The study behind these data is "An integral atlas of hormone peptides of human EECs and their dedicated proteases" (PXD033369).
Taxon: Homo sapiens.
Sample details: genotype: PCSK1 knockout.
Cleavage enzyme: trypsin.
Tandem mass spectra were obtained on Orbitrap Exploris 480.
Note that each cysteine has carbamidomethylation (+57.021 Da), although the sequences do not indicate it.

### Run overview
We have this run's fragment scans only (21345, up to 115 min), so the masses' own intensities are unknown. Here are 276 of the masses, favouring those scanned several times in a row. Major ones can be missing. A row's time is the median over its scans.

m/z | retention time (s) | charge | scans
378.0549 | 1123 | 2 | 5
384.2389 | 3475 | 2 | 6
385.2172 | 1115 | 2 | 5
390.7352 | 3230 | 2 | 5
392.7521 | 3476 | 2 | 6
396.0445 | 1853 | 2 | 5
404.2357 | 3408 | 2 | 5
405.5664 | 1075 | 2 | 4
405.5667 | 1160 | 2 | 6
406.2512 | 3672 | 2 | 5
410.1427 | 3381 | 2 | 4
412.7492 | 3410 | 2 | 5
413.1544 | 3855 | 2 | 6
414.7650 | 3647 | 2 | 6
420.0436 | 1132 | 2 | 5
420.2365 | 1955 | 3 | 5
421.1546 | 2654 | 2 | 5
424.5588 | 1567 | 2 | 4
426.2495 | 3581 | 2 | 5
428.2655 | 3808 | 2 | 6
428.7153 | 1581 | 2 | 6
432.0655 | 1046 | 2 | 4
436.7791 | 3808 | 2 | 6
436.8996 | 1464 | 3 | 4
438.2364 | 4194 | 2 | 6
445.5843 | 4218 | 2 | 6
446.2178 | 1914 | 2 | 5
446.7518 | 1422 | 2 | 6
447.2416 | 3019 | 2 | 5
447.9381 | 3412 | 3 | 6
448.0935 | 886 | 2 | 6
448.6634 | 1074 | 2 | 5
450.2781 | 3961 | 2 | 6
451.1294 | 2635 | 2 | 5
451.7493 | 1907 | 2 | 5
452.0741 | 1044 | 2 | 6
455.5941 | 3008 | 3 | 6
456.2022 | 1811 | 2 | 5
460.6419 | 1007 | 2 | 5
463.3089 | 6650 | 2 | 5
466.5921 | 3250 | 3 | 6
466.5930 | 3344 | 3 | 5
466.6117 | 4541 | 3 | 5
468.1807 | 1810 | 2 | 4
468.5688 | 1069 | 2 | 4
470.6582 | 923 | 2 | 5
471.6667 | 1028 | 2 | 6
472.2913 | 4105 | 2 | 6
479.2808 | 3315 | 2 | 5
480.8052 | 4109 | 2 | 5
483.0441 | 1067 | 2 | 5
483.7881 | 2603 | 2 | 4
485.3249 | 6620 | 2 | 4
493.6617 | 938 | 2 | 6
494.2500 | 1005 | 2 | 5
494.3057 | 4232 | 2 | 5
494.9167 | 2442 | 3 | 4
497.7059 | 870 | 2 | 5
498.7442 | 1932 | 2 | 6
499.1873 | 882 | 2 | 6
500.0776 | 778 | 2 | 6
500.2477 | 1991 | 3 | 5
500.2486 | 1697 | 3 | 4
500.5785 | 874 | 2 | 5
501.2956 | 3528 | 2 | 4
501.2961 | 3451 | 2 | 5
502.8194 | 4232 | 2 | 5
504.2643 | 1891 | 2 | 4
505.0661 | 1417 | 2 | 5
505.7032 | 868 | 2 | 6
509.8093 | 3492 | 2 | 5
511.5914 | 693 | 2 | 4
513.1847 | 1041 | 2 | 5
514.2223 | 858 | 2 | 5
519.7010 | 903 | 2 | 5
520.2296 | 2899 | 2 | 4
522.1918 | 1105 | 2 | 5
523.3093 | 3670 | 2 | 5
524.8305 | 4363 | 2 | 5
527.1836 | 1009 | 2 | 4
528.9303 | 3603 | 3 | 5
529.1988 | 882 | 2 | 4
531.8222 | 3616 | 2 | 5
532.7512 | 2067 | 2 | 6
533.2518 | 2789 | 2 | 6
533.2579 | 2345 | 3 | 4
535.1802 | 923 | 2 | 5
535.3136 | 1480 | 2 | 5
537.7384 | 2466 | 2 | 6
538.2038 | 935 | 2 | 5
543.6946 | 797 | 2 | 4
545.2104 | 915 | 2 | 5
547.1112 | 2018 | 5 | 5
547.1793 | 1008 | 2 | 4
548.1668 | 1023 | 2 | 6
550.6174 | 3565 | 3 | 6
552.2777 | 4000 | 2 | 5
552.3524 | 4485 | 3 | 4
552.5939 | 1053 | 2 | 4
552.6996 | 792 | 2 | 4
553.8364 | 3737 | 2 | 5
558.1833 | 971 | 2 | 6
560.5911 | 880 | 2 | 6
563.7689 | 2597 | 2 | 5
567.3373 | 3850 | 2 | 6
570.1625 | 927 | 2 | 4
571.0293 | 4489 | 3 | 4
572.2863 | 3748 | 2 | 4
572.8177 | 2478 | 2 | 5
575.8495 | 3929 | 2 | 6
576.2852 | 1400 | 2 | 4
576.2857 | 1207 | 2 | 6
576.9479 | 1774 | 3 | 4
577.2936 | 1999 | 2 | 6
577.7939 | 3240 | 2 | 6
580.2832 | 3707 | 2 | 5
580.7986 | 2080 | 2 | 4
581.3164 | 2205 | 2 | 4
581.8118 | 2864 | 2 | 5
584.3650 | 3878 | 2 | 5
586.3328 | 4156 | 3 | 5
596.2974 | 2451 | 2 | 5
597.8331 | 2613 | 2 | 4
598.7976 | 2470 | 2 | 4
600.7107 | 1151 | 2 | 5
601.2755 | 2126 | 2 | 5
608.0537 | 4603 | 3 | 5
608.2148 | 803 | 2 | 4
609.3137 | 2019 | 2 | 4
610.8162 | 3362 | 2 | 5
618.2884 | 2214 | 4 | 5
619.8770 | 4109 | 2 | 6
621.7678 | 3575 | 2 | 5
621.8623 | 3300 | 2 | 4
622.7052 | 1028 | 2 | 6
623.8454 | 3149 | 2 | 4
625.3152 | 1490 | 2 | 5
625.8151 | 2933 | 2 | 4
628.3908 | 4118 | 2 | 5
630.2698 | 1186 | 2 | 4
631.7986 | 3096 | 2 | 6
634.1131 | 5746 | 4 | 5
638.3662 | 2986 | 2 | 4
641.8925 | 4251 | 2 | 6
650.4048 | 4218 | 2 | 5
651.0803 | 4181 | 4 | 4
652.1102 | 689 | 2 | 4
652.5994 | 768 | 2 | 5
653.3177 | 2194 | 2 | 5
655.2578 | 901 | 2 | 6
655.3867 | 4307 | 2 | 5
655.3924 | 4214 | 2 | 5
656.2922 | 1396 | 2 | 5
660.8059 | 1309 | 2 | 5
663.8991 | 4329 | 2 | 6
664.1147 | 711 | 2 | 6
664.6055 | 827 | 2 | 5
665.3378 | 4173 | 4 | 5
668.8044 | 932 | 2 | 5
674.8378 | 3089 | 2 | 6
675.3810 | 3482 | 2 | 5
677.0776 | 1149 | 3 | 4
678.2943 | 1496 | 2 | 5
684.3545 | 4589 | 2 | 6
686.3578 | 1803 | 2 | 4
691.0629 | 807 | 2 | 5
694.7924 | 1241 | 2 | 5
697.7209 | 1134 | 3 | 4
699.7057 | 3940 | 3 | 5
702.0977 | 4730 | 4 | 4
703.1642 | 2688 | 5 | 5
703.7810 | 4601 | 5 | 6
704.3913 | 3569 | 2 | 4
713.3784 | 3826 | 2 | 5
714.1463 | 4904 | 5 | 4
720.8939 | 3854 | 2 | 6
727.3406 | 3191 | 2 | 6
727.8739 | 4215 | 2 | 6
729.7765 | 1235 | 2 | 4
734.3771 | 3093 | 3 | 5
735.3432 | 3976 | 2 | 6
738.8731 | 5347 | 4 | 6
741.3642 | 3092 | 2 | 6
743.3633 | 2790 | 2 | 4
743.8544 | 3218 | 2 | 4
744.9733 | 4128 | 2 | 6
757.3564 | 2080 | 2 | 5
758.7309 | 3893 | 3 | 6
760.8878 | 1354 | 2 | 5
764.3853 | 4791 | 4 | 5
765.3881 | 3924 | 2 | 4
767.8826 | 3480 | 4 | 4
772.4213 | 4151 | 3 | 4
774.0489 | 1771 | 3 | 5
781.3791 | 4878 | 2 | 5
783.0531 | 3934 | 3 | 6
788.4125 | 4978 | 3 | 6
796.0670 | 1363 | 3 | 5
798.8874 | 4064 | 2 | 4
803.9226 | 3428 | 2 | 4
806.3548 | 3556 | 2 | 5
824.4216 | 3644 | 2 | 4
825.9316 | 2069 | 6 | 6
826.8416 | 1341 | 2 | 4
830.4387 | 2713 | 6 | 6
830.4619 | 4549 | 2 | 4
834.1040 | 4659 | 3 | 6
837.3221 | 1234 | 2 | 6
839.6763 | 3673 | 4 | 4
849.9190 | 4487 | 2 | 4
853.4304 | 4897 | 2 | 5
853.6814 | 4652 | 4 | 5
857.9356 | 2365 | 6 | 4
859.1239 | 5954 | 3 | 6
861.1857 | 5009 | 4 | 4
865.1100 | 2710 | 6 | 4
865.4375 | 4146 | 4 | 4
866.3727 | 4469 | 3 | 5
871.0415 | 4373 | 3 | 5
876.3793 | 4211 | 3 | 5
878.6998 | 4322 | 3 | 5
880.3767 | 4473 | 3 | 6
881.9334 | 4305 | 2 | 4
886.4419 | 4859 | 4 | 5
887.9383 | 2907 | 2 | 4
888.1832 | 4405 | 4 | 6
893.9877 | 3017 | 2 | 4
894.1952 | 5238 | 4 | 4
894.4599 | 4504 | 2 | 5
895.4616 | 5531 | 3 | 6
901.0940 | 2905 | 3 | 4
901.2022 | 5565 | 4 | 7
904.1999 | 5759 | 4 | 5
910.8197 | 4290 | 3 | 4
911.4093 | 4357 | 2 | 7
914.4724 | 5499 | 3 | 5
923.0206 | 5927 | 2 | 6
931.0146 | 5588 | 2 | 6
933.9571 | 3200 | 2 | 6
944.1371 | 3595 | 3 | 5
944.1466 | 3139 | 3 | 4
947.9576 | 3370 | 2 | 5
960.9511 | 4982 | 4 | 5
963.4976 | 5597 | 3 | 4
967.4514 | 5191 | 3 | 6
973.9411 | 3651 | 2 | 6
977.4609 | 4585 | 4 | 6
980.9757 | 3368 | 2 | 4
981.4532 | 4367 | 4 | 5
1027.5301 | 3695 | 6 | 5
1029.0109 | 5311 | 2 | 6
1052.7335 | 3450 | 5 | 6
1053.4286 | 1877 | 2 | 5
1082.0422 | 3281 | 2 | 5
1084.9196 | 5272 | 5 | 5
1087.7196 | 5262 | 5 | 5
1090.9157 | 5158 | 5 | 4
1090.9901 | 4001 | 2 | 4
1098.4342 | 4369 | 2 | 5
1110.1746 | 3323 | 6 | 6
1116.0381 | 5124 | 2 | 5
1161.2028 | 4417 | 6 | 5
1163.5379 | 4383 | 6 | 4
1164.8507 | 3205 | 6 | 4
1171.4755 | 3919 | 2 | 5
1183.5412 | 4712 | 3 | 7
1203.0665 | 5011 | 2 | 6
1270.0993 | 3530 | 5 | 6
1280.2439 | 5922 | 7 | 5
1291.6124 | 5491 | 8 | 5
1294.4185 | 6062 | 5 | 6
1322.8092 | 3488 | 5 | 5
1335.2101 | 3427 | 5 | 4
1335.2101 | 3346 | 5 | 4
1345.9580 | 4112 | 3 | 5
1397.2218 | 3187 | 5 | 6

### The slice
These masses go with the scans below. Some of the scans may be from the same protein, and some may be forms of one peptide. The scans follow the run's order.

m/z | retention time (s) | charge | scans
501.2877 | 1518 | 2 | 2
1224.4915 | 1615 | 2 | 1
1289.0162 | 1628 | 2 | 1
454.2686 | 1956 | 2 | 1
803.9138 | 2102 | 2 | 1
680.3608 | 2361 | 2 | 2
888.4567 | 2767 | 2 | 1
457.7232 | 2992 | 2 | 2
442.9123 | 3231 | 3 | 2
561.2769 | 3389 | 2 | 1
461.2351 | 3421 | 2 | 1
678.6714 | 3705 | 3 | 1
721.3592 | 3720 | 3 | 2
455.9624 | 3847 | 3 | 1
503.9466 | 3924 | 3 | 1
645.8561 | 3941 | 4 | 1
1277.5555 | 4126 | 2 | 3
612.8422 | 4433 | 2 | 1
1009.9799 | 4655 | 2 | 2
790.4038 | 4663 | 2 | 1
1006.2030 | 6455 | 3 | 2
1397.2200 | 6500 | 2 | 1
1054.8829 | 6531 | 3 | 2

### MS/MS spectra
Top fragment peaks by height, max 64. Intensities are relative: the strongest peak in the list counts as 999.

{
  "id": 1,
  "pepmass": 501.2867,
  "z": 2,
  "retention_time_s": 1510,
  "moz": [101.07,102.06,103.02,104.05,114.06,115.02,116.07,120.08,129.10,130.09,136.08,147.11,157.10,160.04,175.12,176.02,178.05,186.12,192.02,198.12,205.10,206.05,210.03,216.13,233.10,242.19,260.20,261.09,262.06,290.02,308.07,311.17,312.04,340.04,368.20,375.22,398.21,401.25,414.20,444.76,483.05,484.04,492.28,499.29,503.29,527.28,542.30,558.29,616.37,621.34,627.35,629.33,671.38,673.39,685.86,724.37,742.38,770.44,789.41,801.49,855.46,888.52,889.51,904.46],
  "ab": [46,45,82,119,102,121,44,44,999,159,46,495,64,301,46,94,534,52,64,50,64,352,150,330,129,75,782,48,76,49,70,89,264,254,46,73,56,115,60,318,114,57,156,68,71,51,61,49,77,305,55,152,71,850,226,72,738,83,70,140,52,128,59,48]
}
Call: (+42.01)-ASKGLQDLK
Confidence: very strong, 99%
Explained peaks:
147.11 → y(1)
260.20 → y(2)
375.22 → y(3)
503.29 → y(4)
616.37 → y(5)
673.39 → y(6)
801.49 → y(7)
401.25 → y(7) 2+
888.52 → y(8)
444.76 → y(8) 2+
114.06 → b(1)
499.29 → b(5)
627.35 → b(6)
742.38 → b(7)
855.46 → b(8)
129.10 → y(1)-H2O
130.09 → y(1)-NH3
242.19 → y(2)-H2O
311.17 → b(3)-H2O
368.20 → b(4)-H2O
724.37 → b(7)-H2O
492.28 → precursor-H2O 2+
186.12 → internal KG
198.12 → internal SK-H2O
216.13 → internal SK
414.20 → internal GLQD
101.07 → imm Q

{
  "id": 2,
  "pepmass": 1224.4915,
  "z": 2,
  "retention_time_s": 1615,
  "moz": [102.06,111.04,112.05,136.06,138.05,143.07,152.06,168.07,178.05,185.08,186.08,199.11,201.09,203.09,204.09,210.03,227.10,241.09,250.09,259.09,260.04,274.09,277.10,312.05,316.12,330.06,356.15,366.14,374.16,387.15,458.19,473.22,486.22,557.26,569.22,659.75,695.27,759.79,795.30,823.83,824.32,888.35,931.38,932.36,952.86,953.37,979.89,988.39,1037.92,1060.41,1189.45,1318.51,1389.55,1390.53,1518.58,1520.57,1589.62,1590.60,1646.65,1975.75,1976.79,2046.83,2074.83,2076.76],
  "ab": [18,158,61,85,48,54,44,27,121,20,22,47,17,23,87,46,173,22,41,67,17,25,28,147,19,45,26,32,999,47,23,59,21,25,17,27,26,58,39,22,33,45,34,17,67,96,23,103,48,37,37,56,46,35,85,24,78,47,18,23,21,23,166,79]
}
Call: REEEEEEEEEAEAGEEAVPEE
Confidence: very strong, 99%
Explained peaks:
277.10 → y(2)
374.16 → y(3)
473.22 → y(4)
931.38 → b(7)
1060.41 → b(8)
1189.45 → b(9)
1318.51 → b(10)
659.75 → b(10) 2+
1389.55 → b(11)
695.27 → b(11) 2+
1518.58 → b(12)
759.79 → b(12) 2+
1589.62 → b(13)
795.30 → b(13) 2+
1646.65 → b(14)
823.83 → b(14) 2+
888.35 → b(15) 2+
952.86 → b(16) 2+
1975.75 → b(17)
988.39 → b(17) 2+
2074.83 → b(18)
1037.92 → b(18) 2+
259.09 → y(2)-H2O
356.15 → y(3)-H2O
979.89 → b(17)-NH3 2+
2046.83 → a(18)
199.11 → internal PE-CO
201.09 → internal EA
227.10 → internal PE
316.12 → internal GEE
387.15 → internal EAGE
102.06 → imm E
824.32 → b(14) 2+ isotope

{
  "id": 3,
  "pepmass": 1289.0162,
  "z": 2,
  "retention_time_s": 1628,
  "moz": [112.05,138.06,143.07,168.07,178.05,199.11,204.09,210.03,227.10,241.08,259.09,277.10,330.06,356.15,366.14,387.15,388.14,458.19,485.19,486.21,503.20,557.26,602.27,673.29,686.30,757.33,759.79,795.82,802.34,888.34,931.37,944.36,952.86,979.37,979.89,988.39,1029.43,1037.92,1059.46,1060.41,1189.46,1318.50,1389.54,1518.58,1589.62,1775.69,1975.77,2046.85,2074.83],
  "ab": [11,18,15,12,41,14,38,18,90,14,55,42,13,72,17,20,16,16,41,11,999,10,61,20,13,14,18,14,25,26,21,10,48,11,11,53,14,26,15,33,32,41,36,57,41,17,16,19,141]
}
Relative to scan 2, the neutral mass is about 129.05 Da heavier. Shared peaks include scan 2's b(12) 2+, b(13), b(15) 2+, b(16) 2+, b(17), b(18), b(18) 2+ and y(2). Moved by the same mass: scan 2's b(14) to 1775.69 (b(15) here), y(3) to 503.20 (y(4) here), y(4) to 602.27 (y(5) here).
Call: REEEEEEEEEAEAGEEAVPEEE
Confidence: very strong, 99%
Explained peaks:
277.10 → y(2)
503.20 → y(4)
602.27 → y(5)
673.29 → y(6)
802.34 → y(7)
1059.46 → y(10)
931.37 → b(7)
1060.41 → b(8)
1189.46 → b(9)
1318.50 → b(10)
1389.54 → b(11)
1518.58 → b(12)
759.79 → b(12) 2+
1589.62 → b(13)
1775.69 → b(15)
888.34 → b(15) 2+
952.86 → b(16) 2+
1975.77 → b(17)
2074.83 → b(18)
1037.92 → b(18) 2+
259.09 → y(2)-H2O
388.14 → y(3)-H2O
485.19 → y(4)-H2O
944.36 → b(16)-NH3 2+
979.37 → b(17)-H2O 2+
199.11 → internal PE-CO
227.10 → internal PE
356.15 → internal PEE
387.15 → internal EAGE

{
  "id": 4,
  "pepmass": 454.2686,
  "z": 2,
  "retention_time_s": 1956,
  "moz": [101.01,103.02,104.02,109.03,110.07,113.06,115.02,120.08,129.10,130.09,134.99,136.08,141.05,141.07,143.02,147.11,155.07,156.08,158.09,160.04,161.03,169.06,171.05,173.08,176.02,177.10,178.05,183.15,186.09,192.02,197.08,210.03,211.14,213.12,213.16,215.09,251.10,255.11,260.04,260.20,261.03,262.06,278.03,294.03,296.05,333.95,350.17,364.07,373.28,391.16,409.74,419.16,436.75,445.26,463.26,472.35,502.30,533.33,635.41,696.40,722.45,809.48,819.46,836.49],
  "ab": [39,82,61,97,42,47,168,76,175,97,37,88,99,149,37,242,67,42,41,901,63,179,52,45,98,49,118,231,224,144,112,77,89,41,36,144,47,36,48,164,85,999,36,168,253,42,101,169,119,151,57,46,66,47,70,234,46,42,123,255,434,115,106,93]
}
Call: ANSLYVIK
Confidence: strong, 95%
Explained peaks:
147.11 → y(1)
260.20 → y(2)
635.41 → y(5)
722.45 → y(6)
836.49 → y(7)
186.09 → b(2)
129.10 → y(1)-H2O
130.09 → y(1)-NH3
819.46 → y(7)-NH3
409.74 → y(7)-H2O 2+
169.06 → b(2)-NH3
255.11 → b(3)-H2O
158.09 → a(2)
445.26 → precursor-H2O 2+
463.26 → internal SLYV
136.08 → imm Y

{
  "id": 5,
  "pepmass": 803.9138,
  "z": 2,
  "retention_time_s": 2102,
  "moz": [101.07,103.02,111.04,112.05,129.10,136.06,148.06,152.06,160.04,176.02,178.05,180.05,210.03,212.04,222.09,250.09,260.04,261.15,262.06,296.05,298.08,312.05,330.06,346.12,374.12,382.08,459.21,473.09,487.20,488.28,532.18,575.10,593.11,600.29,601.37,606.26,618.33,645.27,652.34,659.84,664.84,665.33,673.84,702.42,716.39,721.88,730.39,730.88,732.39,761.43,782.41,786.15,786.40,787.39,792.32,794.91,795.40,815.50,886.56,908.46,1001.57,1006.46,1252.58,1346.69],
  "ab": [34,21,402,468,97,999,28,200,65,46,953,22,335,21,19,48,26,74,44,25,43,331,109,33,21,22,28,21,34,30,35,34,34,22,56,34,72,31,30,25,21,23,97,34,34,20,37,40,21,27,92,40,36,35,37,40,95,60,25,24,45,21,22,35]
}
Call: (+43.01)-TSKKITIADCGQLE
Confidence: weak, 40%
Explained peaks:
148.06 → y(1)
261.15 → y(2)
606.26 → y(5)
792.32 → y(7)
1006.46 → y(9)
488.28 → b(4)
601.37 → b(5)
702.42 → b(6)
815.50 → b(7)
1001.57 → b(9)
1346.69 → b(12)
673.84 → b(12) 2+
730.39 → b(13) 2+
664.84 → b(12)-H2O 2+
665.33 → b(12)-NH3 2+
794.91 → precursor-H2O 2+
795.40 → precursor-NH3 2+
101.07 → imm Q
730.88 → b(13) 2+ isotope

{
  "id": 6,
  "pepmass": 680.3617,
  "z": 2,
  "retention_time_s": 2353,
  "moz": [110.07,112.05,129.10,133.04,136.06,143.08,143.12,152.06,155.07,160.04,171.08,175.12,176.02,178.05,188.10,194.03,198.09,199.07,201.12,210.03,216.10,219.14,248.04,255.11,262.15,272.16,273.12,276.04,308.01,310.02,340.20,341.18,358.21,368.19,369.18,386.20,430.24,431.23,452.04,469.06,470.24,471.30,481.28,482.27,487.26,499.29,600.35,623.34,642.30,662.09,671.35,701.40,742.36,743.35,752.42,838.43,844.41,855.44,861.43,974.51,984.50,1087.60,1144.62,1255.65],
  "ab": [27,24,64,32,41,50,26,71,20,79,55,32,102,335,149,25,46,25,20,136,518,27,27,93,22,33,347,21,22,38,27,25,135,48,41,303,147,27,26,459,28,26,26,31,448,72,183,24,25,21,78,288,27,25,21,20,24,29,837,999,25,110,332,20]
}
Call: NTGIICTIGPASR
Confidence: very strong, 99%
Explained peaks:
175.12 → y(1)
262.15 → y(2)
430.24 → y(4)
487.26 → y(5)
600.35 → y(6)
701.40 → y(7)
861.43 → y(8)
974.51 → y(9)
1087.60 → y(10)
1144.62 → y(11)
623.34 → y(12) 2+
216.10 → b(2)
273.12 → b(3)
386.20 → b(4)
499.29 → b(5)
470.24 → y(5)-NH3
198.09 → b(2)-H2O
199.07 → b(2)-NH3
255.11 → b(3)-H2O
368.19 → b(4)-H2O
369.18 → b(4)-NH3
481.28 → b(5)-H2O
482.27 → b(5)-NH3
642.30 → b(6)-NH3
742.36 → b(7)-H2O
743.35 → b(7)-NH3
855.44 → b(8)-H2O
188.10 → a(2)
358.21 → a(4)
471.30 → a(5)
671.35 → precursor-H2O 2+
272.16 → internal TGI
133.04 → imm C(cam)

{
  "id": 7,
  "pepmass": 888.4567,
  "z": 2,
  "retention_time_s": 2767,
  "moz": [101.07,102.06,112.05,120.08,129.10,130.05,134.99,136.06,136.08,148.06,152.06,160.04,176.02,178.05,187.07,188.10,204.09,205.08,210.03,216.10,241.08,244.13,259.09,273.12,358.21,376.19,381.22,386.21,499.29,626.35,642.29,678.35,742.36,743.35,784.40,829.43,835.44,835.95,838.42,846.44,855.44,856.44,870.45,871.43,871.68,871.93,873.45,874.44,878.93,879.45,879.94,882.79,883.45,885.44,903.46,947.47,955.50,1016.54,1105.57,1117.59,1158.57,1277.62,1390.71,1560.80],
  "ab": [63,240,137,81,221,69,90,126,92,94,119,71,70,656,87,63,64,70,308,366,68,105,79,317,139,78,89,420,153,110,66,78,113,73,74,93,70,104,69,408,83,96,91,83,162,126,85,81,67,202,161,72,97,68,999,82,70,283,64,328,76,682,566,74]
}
Compared with scan 6, the neutral mass is about 416.19 Da heavier. Shared peaks include scan 6's b(2), b(3), b(4) and b(5). Shifted by that mass: that scan's y(2) to 678.35 (y(6) here), y(4) to 846.44 (y(8) here), y(5) to 903.46 (y(9) here), y(6) to 1016.54 (y(10) here), y(7) to 1117.59 (y(11) here).
Call: NTGIICTIGPASRSVET
Confidence: very strong, 99%
Explained peaks:
678.35 → y(6)
846.44 → y(8)
903.46 → y(9)
1016.54 → y(10)
1117.59 → y(11)
1277.62 → y(12)
1390.71 → y(13)
216.10 → b(2)
273.12 → b(3)
386.21 → b(4)
499.29 → b(5)
873.45 → b(8)
102.06 → y(1)-H2O
885.44 → y(9)-H2O
642.29 → b(6)-NH3
742.36 → b(7)-H2O
743.35 → b(7)-NH3
855.44 → b(8)-H2O
188.10 → a(2)
358.21 → a(4)
879.45 → precursor-H2O 2+
879.94 → precursor-NH3 2+

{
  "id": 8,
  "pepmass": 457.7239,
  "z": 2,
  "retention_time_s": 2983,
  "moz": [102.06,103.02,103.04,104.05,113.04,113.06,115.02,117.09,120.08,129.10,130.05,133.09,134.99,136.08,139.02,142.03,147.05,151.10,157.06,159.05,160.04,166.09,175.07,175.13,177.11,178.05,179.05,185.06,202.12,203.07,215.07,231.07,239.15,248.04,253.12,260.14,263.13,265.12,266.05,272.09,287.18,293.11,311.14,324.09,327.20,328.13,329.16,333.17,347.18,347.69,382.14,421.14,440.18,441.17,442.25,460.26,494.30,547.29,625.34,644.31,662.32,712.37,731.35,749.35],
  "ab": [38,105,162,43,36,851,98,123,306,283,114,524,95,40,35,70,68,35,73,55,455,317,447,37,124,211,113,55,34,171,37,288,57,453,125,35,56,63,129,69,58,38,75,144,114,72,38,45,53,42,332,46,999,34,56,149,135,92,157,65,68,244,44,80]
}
Call: DSSMKLSF
Confidence: very strong, 98%
Explained peaks:
166.09 → y(1)
253.12 → y(2)
494.30 → y(4)
625.34 → y(5)
712.37 → y(6)
203.07 → b(2)
421.14 → b(4)
662.32 → b(6)
749.35 → b(7)
347.69 → y(6)-H2O 2+
185.06 → b(2)-H2O
272.09 → b(3)-H2O
644.31 → b(6)-H2O
731.35 → b(7)-H2O
175.07 → a(2)
347.18 → internal SMK
460.26 → internal SMKL
104.05 → imm M
120.08 → imm F

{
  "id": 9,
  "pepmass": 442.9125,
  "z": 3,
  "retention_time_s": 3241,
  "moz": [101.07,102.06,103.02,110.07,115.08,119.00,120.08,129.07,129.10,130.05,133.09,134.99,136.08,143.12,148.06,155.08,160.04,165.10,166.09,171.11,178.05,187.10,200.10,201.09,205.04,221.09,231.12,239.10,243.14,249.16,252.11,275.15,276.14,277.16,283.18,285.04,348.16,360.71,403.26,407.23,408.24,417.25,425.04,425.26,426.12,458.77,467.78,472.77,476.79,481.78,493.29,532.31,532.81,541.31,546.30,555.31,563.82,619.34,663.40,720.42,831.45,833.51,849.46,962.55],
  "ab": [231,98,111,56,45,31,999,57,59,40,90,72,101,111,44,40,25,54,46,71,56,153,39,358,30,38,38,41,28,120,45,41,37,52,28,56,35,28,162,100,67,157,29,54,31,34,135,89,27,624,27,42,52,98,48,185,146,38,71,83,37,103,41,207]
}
Call: GGHKLGLGLEFQA
Confidence: very strong, 99%
Explained peaks:
252.11 → b(3)
493.29 → b(5)
663.40 → b(7)
720.42 → b(8)
360.71 → b(8) 2+
833.51 → b(9)
417.25 → b(9) 2+
962.55 → b(10)
481.78 → b(10) 2+
555.31 → b(11) 2+
619.34 → b(12) 2+
200.10 → y(2)-H2O
201.09 → y(2)-NH3
348.16 → y(3)-NH3
472.77 → b(10)-H2O 2+
546.30 → b(11)-H2O 2+
143.12 → internal LG-CO
171.11 → internal LG
243.14 → internal LE
276.14 → internal FQ
101.07 → imm Q
102.06 → imm E
110.07 → imm H
120.08 → imm F

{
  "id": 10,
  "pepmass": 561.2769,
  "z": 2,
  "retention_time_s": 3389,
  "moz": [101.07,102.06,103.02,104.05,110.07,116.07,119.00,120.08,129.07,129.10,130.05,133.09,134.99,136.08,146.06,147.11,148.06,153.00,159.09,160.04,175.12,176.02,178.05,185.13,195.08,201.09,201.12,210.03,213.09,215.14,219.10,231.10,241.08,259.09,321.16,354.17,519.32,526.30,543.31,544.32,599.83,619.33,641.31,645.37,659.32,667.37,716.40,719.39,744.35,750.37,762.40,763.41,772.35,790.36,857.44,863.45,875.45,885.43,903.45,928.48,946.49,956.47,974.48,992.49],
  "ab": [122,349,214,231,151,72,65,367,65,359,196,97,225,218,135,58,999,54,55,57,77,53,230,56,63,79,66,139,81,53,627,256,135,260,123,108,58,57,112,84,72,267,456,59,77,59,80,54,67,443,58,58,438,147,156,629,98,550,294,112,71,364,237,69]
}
Call: EELMRMLAE
Confidence: very strong, 99%
Explained peaks:
148.06 → y(1)
219.10 → y(2)
619.33 → y(5)
750.37 → y(6)
863.45 → y(7)
992.49 → y(8)
259.09 → b(2)
659.32 → b(5)
790.36 → b(6)
903.45 → b(7)
974.48 → b(8)
130.05 → y(1)-H2O
201.09 → y(2)-H2O
241.08 → b(2)-H2O
354.17 → b(3)-H2O
641.31 → b(5)-H2O
321.16 → b(5)-H2O 2+
772.35 → b(6)-H2O
885.43 → b(7)-H2O
956.47 → b(8)-H2O
102.06 → a(1)
231.10 → a(2)
875.45 → a(7)
946.49 → a(8)
185.13 → internal LA
104.05 → imm M

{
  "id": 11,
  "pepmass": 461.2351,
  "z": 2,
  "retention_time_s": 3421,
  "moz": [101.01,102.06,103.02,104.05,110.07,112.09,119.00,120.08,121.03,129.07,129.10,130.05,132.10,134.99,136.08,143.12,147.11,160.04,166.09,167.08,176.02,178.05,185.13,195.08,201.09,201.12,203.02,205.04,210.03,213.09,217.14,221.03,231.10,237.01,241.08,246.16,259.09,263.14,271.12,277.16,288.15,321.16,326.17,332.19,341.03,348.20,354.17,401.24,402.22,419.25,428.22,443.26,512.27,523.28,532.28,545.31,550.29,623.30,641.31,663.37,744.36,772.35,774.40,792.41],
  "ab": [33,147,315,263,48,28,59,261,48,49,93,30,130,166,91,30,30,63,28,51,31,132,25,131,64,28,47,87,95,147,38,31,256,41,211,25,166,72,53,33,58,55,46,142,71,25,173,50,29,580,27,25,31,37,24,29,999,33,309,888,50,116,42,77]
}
Compared with scan 10, the neutral mass is about 200.08 Da lighter. Shared peaks include that scan's b(2). Moved by the same mass: that scan's y(5) to 419.25 (y(3) here), y(6) to 550.29 (y(4) here), y(7) to 663.37 (y(5) here), y(8) to 792.41 (y(6) here).
Call: EELMRML
Confidence: very strong, 99%
Explained peaks:
132.10 → y(1)
263.14 → y(2)
419.25 → y(3)
550.29 → y(4)
663.37 → y(5)
332.19 → y(5) 2+
792.41 → y(6)
259.09 → b(2)
401.24 → y(3)-H2O
402.22 → y(3)-NH3
532.28 → y(4)-H2O
774.40 → y(6)-H2O
241.08 → b(2)-H2O
354.17 → b(3)-H2O
641.31 → b(5)-H2O
321.16 → b(5)-H2O 2+
772.35 → b(6)-H2O
102.06 → a(1)
231.10 → a(2)
288.15 → internal MR
104.05 → imm M
112.09 → imm R-NH3

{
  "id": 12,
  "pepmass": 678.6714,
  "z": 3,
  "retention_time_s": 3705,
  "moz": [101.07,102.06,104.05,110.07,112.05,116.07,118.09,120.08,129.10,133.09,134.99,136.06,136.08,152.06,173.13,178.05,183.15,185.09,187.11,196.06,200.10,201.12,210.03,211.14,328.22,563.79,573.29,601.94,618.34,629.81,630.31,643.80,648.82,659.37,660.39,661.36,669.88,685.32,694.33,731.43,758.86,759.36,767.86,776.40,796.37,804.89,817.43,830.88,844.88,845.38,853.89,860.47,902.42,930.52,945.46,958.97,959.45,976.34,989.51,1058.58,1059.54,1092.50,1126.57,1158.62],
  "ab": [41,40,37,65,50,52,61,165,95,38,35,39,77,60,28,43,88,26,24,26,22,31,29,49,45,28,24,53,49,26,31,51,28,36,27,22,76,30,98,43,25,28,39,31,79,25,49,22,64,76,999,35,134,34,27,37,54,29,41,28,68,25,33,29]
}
Call: RYNLAIEEHCTFGDPIV
Confidence: very strong, 99%
Explained peaks:
118.09 → y(1)
328.22 → y(3)
618.34 → b(5)
731.43 → b(6)
860.47 → b(7)
989.51 → b(8)
1126.57 → b(9)
563.79 → b(9) 2+
643.80 → b(10) 2+
694.33 → b(11) 2+
767.86 → b(12) 2+
796.37 → b(13) 2+
853.89 → b(14) 2+
902.42 → b(15) 2+
958.97 → b(16) 2+
685.32 → b(11)-H2O 2+
758.86 → b(12)-H2O 2+
844.88 → b(14)-H2O 2+
845.38 → b(14)-NH3 2+
183.15 → internal PI-CO
211.14 → internal PI
102.06 → imm E
110.07 → imm H
120.08 → imm F
136.08 → imm Y
759.36 → b(12)-H2O 2+ isotope

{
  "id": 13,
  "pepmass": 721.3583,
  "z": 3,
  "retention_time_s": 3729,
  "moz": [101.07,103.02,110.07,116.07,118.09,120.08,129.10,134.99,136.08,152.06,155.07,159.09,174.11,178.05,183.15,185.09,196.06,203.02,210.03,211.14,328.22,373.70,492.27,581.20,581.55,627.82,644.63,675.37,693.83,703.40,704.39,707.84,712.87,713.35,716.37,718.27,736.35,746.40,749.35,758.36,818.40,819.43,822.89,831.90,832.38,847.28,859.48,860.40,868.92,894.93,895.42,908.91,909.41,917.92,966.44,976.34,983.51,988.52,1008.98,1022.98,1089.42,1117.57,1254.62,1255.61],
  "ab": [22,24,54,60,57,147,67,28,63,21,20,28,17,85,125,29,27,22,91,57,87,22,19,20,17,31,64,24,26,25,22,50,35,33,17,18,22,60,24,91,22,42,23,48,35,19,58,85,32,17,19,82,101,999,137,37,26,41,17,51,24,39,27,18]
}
Against scan 12, the neutral mass is about 128.06 Da heavier. The peaks in common include scan 12's y(1) and y(3). Shifted by that mass: that scan's b(5) to 746.40 (b(7) here), b(6) to 859.48 (b(8) here), b(7) to 988.52 (b(9) here), b(8) to 1117.57 (b(10) here), b(9) to 1254.62 (b(11) here).
Call: GARYNLAIEEHCTFGDPIV
Confidence: very strong, 99%
Explained peaks:
118.09 → y(1)
328.22 → y(3)
675.37 → b(6)
746.40 → b(7)
373.70 → b(7) 2+
859.48 → b(8)
988.52 → b(9)
1117.57 → b(10)
1254.62 → b(11)
627.82 → b(11) 2+
707.84 → b(12) 2+
758.36 → b(13) 2+
831.90 → b(14) 2+
860.40 → b(15) 2+
917.92 → b(16) 2+
966.44 → b(17) 2+
1022.98 → b(18) 2+
1008.98 → y(17)-NH3 2+
749.35 → b(13)-H2O 2+
822.89 → b(14)-H2O 2+
908.91 → b(16)-H2O 2+
909.41 → b(16)-NH3 2+
101.07 → a(2)
183.15 → internal PI-CO
211.14 → internal PI
110.07 → imm H
120.08 → imm F
136.08 → imm Y

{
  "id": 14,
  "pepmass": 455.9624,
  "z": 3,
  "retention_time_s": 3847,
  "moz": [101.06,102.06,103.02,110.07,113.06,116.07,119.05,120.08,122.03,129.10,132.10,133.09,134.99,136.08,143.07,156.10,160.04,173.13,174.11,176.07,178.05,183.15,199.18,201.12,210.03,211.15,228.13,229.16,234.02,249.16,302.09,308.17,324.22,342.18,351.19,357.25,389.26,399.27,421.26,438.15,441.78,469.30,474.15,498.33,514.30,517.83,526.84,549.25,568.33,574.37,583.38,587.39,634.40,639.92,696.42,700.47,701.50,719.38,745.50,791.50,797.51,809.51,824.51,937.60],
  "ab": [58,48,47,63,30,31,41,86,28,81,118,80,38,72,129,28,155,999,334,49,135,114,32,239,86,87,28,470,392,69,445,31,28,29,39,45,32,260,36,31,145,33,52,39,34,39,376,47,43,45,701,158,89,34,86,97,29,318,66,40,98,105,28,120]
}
Call: SLIGLHFKIKPI
Confidence: very strong, 99%
Explained peaks:
132.10 → y(1)
229.16 → y(2)
357.25 → y(3)
745.50 → y(6)
441.78 → y(7) 2+
498.33 → y(8) 2+
526.84 → y(9) 2+
583.38 → y(10) 2+
389.26 → y(10) 3+
639.92 → y(11) 2+
201.12 → b(2)
211.15 → y(2)-H2O
173.13 → a(2)
308.17 → internal GLH
110.07 → imm H
120.08 → imm F

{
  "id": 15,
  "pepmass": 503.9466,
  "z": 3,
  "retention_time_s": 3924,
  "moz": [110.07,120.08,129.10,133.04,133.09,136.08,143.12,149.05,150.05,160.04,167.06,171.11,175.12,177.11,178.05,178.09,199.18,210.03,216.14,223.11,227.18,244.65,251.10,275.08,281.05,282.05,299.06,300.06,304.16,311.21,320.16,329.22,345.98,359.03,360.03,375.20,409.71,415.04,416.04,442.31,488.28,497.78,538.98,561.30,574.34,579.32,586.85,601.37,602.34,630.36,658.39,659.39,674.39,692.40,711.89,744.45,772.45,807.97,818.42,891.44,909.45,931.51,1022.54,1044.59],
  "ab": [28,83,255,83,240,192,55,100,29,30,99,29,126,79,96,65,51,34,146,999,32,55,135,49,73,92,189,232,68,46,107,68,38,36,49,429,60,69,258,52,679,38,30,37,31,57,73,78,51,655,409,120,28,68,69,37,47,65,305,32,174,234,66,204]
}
Call: SYSKLLCGLLAER
Confidence: very strong, 99%
Explained peaks:
175.12 → y(1)
304.16 → y(2)
375.20 → y(3)
488.28 → y(4)
244.65 → y(4) 2+
601.37 → y(5)
658.39 → y(6)
818.42 → y(7)
409.71 → y(7) 2+
931.51 → y(8)
1044.59 → y(9)
586.85 → y(10) 2+
630.36 → y(11) 2+
711.89 → y(12) 2+
251.10 → b(2)
579.32 → b(5)
692.40 → b(6)
909.45 → b(8)
1022.54 → b(9)
561.30 → b(5)-H2O
674.39 → b(6)-H2O
891.44 → b(8)-H2O
223.11 → a(2)
143.12 → internal GL-CO
171.11 → internal GL
199.18 → internal LL-CO
216.14 → internal SK
227.18 → internal LL
311.21 → internal SKL-H2O
329.22 → internal SKL
442.31 → internal SKLL
133.04 → imm C(cam)
136.08 → imm Y

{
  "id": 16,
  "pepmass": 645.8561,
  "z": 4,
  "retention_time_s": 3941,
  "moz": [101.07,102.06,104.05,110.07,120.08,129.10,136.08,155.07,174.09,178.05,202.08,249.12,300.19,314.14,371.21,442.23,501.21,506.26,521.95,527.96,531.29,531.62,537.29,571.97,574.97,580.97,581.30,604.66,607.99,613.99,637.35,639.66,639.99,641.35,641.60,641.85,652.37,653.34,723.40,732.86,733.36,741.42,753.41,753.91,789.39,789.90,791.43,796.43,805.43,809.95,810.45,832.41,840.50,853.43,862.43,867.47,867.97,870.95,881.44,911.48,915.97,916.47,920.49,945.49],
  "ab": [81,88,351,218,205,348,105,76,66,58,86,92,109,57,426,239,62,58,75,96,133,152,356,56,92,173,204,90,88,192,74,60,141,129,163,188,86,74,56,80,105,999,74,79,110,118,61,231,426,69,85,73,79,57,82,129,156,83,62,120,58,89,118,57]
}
Call: EFSHIAFLTIKGAGHMVPTDKPLA
Confidence: strong, 85%
Explained peaks:
300.19 → y(3)
741.42 → y(7)
371.21 → y(7) 2+
501.21 → b(4)
832.41 → b(7)
945.49 → b(8)
805.43 → b(15) 2+
537.29 → b(15) 3+
870.95 → b(16) 2+
580.97 → b(16) 3+
920.49 → b(17) 2+
613.99 → b(17) 3+
723.40 → y(7)-H2O
796.43 → b(15)-H2O 2+
862.43 → b(16)-NH3 2+
911.48 → b(17)-H2O 2+
102.06 → a(1)
249.12 → a(2)
641.35 → precursor-H2O 4+
641.60 → precursor-NH3 4+
314.14 → internal PTD
442.23 → internal PTDK
652.37 → internal PTDKPL
104.05 → imm M
110.07 → imm H
120.08 → imm F
581.30 → b(16) 3+ isotope
641.85 → precursor-NH3 4+ isotope

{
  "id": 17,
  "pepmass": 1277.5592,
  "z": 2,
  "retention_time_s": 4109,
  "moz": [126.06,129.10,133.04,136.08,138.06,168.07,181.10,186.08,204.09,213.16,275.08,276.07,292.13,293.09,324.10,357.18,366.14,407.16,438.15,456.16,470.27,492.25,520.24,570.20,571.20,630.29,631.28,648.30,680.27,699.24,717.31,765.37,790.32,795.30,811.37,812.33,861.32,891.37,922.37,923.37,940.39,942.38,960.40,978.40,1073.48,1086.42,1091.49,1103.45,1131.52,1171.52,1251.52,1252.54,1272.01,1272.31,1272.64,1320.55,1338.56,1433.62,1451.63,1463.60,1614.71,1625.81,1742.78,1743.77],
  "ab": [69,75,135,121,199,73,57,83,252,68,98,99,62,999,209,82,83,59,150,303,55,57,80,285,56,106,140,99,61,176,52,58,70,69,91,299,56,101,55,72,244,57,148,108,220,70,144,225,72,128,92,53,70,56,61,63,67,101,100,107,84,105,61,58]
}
Call: IVEQCCTSICSLYQLENYCN
Confidence: very strong, 99%
Explained peaks:
293.09 → y(2)
456.16 → y(3)
570.20 → y(4)
699.24 → y(5)
812.33 → y(6)
940.39 → y(7)
1103.45 → y(8)
1463.60 → y(11)
213.16 → b(2)
470.27 → b(4)
630.29 → b(5)
790.32 → b(6)
891.37 → b(7)
978.40 → b(8)
1091.49 → b(9)
1251.52 → b(10)
1338.56 → b(11)
1451.63 → b(12)
1614.71 → b(13)
1742.78 → b(14)
275.08 → y(2)-H2O
276.07 → y(2)-NH3
438.15 → y(3)-H2O
795.30 → y(6)-NH3
922.37 → y(7)-H2O
923.37 → y(7)-NH3
1086.42 → y(8)-NH3
960.40 → b(8)-H2O
1073.48 → b(9)-H2O
1320.55 → b(11)-H2O
1433.62 → b(12)-H2O
292.13 → internal YQ
324.10 → internal YC
357.18 → internal VEQ
407.16 → internal ENY
492.25 → internal SLYQ
520.24 → internal LENY
133.04 → imm C(cam)
136.08 → imm Y

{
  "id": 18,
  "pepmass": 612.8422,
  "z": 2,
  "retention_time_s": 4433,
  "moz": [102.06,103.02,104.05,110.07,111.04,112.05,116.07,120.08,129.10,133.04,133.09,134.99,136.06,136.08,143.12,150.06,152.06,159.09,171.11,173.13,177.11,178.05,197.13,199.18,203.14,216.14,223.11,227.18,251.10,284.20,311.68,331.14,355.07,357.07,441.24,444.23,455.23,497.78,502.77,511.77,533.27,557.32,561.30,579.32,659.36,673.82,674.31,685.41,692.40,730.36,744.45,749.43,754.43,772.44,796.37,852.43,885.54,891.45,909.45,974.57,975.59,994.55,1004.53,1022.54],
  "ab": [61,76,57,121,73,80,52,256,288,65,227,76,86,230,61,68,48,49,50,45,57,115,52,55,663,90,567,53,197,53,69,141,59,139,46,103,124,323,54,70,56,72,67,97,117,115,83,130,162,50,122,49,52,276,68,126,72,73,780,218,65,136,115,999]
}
Compared with scan 15, the neutral mass is about 285.15 Da lighter. Recurring here: scan 15's b(2), b(5), b(6), b(8) and b(9). Moved by the same mass: scan 15's y(4) to 203.14 (y(2) here), y(7) to 533.27 (y(5) here).
Call: SYSKLLCGLLA
Confidence: very strong, 99%
Explained peaks:
203.14 → y(2)
533.27 → y(5)
974.57 → y(9)
251.10 → b(2)
579.32 → b(5)
692.40 → b(6)
852.43 → b(7)
909.45 → b(8)
455.23 → b(8) 2+
1022.54 → b(9)
511.77 → b(9) 2+
561.30 → b(5)-H2O
891.45 → b(8)-H2O
1004.53 → b(9)-H2O
502.77 → b(9)-H2O 2+
223.11 → a(2)
994.55 → a(9)
143.12 → internal GL-CO
171.11 → internal GL
199.18 → internal LL-CO
216.14 → internal SK
227.18 → internal LL
284.20 → internal GLL
331.14 → internal LCG
444.23 → internal LLCG
133.04 → imm C(cam)
136.08 → imm Y

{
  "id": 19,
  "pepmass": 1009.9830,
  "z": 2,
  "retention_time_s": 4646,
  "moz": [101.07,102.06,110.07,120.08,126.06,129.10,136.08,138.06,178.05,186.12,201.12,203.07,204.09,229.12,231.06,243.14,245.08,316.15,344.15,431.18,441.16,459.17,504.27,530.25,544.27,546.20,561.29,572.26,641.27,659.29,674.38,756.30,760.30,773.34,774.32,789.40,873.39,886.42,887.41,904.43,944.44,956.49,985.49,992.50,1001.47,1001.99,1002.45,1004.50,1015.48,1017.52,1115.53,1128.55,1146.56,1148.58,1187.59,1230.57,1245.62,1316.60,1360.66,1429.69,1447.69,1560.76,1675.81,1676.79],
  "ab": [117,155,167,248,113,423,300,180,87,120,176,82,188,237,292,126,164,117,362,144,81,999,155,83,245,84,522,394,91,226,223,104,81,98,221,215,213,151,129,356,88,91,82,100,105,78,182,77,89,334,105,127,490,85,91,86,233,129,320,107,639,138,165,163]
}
Call: DDIDLSDVELDDLGKDEL
Confidence: very strong, 99%
Explained peaks:
504.27 → y(4)
561.29 → y(5)
674.38 → y(6)
789.40 → y(7)
904.43 → y(8)
1017.52 → y(9)
1146.56 → y(10)
1245.62 → y(11)
1360.66 → y(12)
1447.69 → y(13)
1560.76 → y(14)
1675.81 → y(15)
231.06 → b(2)
344.15 → b(3)
459.17 → b(4)
572.26 → b(5)
659.29 → b(6)
774.32 → b(7)
873.39 → b(8)
243.14 → y(2)-H2O
544.27 → y(5)-NH3
886.42 → y(8)-H2O
887.41 → y(8)-NH3
1128.55 → y(10)-H2O
1429.69 → y(13)-H2O
441.16 → b(4)-H2O
641.27 → b(6)-H2O
756.30 → b(7)-H2O
203.07 → a(2)
316.15 → a(3)
431.18 → a(4)
1001.47 → precursor-NH3 2+
186.12 → internal GK
201.12 → internal LS
229.12 → internal DI
245.08 → internal DE
102.06 → imm E

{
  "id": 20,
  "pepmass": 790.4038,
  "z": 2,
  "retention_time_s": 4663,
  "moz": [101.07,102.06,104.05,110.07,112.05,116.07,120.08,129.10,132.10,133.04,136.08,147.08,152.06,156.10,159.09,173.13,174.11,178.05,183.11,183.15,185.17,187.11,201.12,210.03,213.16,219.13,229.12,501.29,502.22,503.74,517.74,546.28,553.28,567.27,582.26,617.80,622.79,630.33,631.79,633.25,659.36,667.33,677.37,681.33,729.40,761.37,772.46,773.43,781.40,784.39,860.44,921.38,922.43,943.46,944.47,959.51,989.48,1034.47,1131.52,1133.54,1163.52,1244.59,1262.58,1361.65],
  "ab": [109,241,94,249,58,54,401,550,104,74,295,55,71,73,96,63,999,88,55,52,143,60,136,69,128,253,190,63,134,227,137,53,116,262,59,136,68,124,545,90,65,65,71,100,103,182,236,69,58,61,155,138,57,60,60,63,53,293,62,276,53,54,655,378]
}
Call: GDTEVMKCIVEVIS
Confidence: very strong, 99%
Explained peaks:
219.13 → y(2)
502.22 → b(5)
633.25 → b(6)
921.38 → b(8)
1034.47 → b(9)
517.74 → b(9) 2+
1133.54 → b(10)
567.27 → b(10) 2+
1262.58 → b(11)
631.79 → b(11) 2+
1361.65 → b(12)
681.33 → b(12) 2+
201.12 → y(2)-H2O
622.79 → b(11)-H2O 2+
781.40 → precursor-H2O 2+
501.29 → internal KCIV
102.06 → imm E
104.05 → imm M
133.04 → imm C(cam)

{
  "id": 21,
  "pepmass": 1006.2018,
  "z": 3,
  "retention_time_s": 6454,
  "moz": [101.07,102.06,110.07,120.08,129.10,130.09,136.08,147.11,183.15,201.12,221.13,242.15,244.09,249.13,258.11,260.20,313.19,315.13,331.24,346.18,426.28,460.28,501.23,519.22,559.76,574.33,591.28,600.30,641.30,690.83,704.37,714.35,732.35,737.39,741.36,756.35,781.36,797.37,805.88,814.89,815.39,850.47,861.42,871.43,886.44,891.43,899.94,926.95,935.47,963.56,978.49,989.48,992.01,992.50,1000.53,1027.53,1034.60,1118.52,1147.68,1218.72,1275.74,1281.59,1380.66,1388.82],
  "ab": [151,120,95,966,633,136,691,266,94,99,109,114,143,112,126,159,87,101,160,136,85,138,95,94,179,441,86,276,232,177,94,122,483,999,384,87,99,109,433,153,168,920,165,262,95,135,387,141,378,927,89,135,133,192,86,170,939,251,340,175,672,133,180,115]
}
Call: KDQEVNFQEYVTFLGALALIYNEALK
Confidence: very strong, 99%
Explained peaks:
147.11 → y(1)
260.20 → y(2)
331.24 → y(3)
460.28 → y(4)
574.33 → y(5)
737.39 → y(6)
850.47 → y(7)
963.56 → y(8)
1034.60 → y(9)
1147.68 → y(10)
1218.72 → y(11)
1275.74 → y(12)
1388.82 → y(13)
501.23 → b(4)
600.30 → b(5)
714.35 → b(6)
861.42 → b(7)
989.48 → b(8)
1118.52 → b(9)
559.76 → b(9) 2+
1281.59 → b(10)
641.30 → b(10) 2+
1380.66 → b(11)
690.83 → b(11) 2+
741.36 → b(12) 2+
814.89 → b(13) 2+
871.43 → b(14) 2+
899.94 → b(15) 2+
935.47 → b(16) 2+
992.01 → b(17) 2+
1027.53 → b(18) 2+
129.10 → y(1)-H2O
130.09 → y(1)-NH3
732.35 → b(12)-H2O 2+
805.88 → b(13)-H2O 2+
891.43 → b(15)-NH3 2+
926.95 → b(16)-NH3 2+
1000.53 → precursor-NH3 3+
201.12 → internal VT
221.13 → internal TF-CO
242.15 → internal LGA
244.09 → internal DQ
249.13 → internal TF
258.11 → internal QE
313.19 → internal GALA
315.13 → internal NEA
519.22 → internal NFQE
101.07 → imm Q
102.06 → imm E
120.08 → imm F
136.08 → imm Y
815.39 → b(13) 2+ isotope
992.50 → b(17) 2+ isotope

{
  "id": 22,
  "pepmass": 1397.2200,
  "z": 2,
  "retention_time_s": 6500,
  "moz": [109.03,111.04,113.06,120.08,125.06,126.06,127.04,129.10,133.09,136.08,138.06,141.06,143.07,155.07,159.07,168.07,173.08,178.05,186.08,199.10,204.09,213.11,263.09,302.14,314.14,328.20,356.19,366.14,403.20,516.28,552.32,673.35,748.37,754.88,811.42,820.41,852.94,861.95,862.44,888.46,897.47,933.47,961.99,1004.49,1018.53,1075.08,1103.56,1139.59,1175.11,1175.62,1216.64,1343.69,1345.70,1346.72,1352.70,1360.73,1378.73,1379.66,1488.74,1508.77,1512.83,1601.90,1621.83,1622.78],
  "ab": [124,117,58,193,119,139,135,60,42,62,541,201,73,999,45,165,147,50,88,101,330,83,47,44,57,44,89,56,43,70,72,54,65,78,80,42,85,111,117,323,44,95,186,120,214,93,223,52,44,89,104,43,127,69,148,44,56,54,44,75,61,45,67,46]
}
Call: VGAGAPVYM(+15.99)AAVLEYLTAEILELAGNAA
Confidence: strong, 90%
Explained peaks:
403.20 → y(5)
516.28 → y(6)
356.19 → b(5)
552.32 → b(7)
933.47 → b(10)
1004.49 → b(11)
1103.56 → b(12)
1216.64 → b(13)
1345.70 → b(14)
1508.77 → b(15)
1621.83 → b(16)
129.10 → a(2)
136.08 → imm Y

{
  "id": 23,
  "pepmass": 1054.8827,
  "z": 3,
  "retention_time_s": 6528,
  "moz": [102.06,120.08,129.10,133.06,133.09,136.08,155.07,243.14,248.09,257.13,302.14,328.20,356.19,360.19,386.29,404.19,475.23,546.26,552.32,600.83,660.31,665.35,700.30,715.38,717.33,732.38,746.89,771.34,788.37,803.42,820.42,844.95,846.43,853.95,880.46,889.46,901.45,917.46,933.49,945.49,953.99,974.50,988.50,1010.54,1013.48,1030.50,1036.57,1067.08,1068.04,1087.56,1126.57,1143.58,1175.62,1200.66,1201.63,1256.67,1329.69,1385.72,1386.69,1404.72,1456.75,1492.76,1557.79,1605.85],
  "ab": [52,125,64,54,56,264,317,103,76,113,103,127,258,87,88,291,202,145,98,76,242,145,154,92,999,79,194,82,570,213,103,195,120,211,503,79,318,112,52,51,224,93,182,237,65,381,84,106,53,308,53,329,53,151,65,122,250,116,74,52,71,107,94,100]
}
Call: VGAGAPVYMAAVLEYLTAEILELAGNAARDN
Confidence: very strong, 99%
Explained peaks:
133.06 → y(1)
248.09 → y(2)
404.19 → y(3)
475.23 → y(4)
546.26 → y(5)
660.31 → y(6)
717.33 → y(7)
788.37 → y(8)
901.45 → y(9)
1030.50 → y(10)
1143.58 → y(11)
1256.67 → y(12)
1385.72 → y(13)
1456.75 → y(14)
1557.79 → y(15)
356.19 → b(5)
552.32 → b(7)
715.38 → b(8)
846.43 → b(9)
917.46 → b(10)
988.50 → b(11)
1087.56 → b(12)
1200.66 → b(13)
1329.69 → b(14)
1492.76 → b(15)
1605.85 → b(16)
700.30 → y(7)-NH3
771.34 → y(8)-NH3
1013.48 → y(10)-NH3
129.10 → a(2)
328.20 → a(5)
889.46 → a(10)
243.14 → internal LE
257.13 → internal NAA
302.14 → internal TAE
360.19 → internal PVY
102.06 → imm E
136.08 → imm Y

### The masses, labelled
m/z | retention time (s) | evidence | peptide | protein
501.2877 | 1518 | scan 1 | (+42.01)-ASKGLQDLK | ADIRF
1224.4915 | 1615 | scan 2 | REEEEEEEEEAEAGEEAVPEE | CHGA
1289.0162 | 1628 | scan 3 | REEEEEEEEEAEAGEEAVPEEE | CHGA
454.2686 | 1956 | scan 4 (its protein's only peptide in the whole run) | ANSLYVIK | DNAH7 (rests on one peptide)
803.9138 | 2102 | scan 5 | (+43.01)-TSKKITIADCGQLE (only a guess) | PPIA, if the peptide is right
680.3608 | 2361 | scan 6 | NTGIICTIGPASR | PKM
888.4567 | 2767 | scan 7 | NTGIICTIGPASRSVET | PKM
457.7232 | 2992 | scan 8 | DSSMKLSF | CHGA
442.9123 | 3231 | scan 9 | GGHKLGLGLEFQA | VDAC1
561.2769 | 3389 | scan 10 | EELMRMLAE | ARF1 (or a close relative)
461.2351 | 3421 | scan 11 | EELMRML | ARF1 (or a close relative)
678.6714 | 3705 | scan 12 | RYNLAIEEHCTFGDPIV | CTSZ
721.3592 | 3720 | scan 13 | GARYNLAIEEHCTFGDPIV | CTSZ
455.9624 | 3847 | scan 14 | SLIGLHFKIKPI | MAGOHB (or a close relative)
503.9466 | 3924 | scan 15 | SYSKLLCGLLAER | MIF
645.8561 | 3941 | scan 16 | EFSHIAFLTIKGAGHMVPTDKPLA | CTSA
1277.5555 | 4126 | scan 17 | IVEQCCTSICSLYQLENYCN | INS
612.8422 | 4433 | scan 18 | SYSKLLCGLLA | MIF
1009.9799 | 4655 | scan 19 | DDIDLSDVELDDLGKDEL | PDIA6
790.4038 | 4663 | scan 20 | GDTEVMKCIVEVIS | CHGA
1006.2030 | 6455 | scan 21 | KDQEVNFQEYVTFLGALALIYNEALK | S100A6
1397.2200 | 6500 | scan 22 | VGAGAPVYM(+15.99)AAVLEYLTAEILELAGNAA | H2AC18 (or a close relative)
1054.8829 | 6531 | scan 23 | VGAGAPVYMAAVLEYLTAEILELAGNAARDN | H2AC18 (or a close relative)

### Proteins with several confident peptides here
- Scans 2, 3, 8 and 20: 4 peptides of Chromogranin-A (CHGA, P10645). These scans cover residues 28-41, 227-248 and 369-376 of its 457 residues.
- Scans 6 and 7: 2 peptides of Pyruvate kinase PKM (PKM, P14618). These scans cover residues 44-60 of its 531 residues.
- Scans 10 and 11: 2 peptides of ADP-ribosylation factor 1 (ARF1, P84077). These scans cover residues 105-113 of its 181 residues. Each could also come from a close relative.
- Scans 12 and 13: 2 peptides of Cathepsin Z (CTSZ, Q9UBR2). These scans cover residues 285-303 of its 303 residues.
- Scans 15 and 18: 2 peptides of Macrophage migration inhibitory factor (MIF, P14174). These scans cover residues 75-87 of its 115 residues.
- Scans 22 and 23: 2 peptides of Histone H2A type 2-A (H2AC18, Q6FI13). These scans cover residues 44-74 of its 130 residues. Each could also come from a close relative.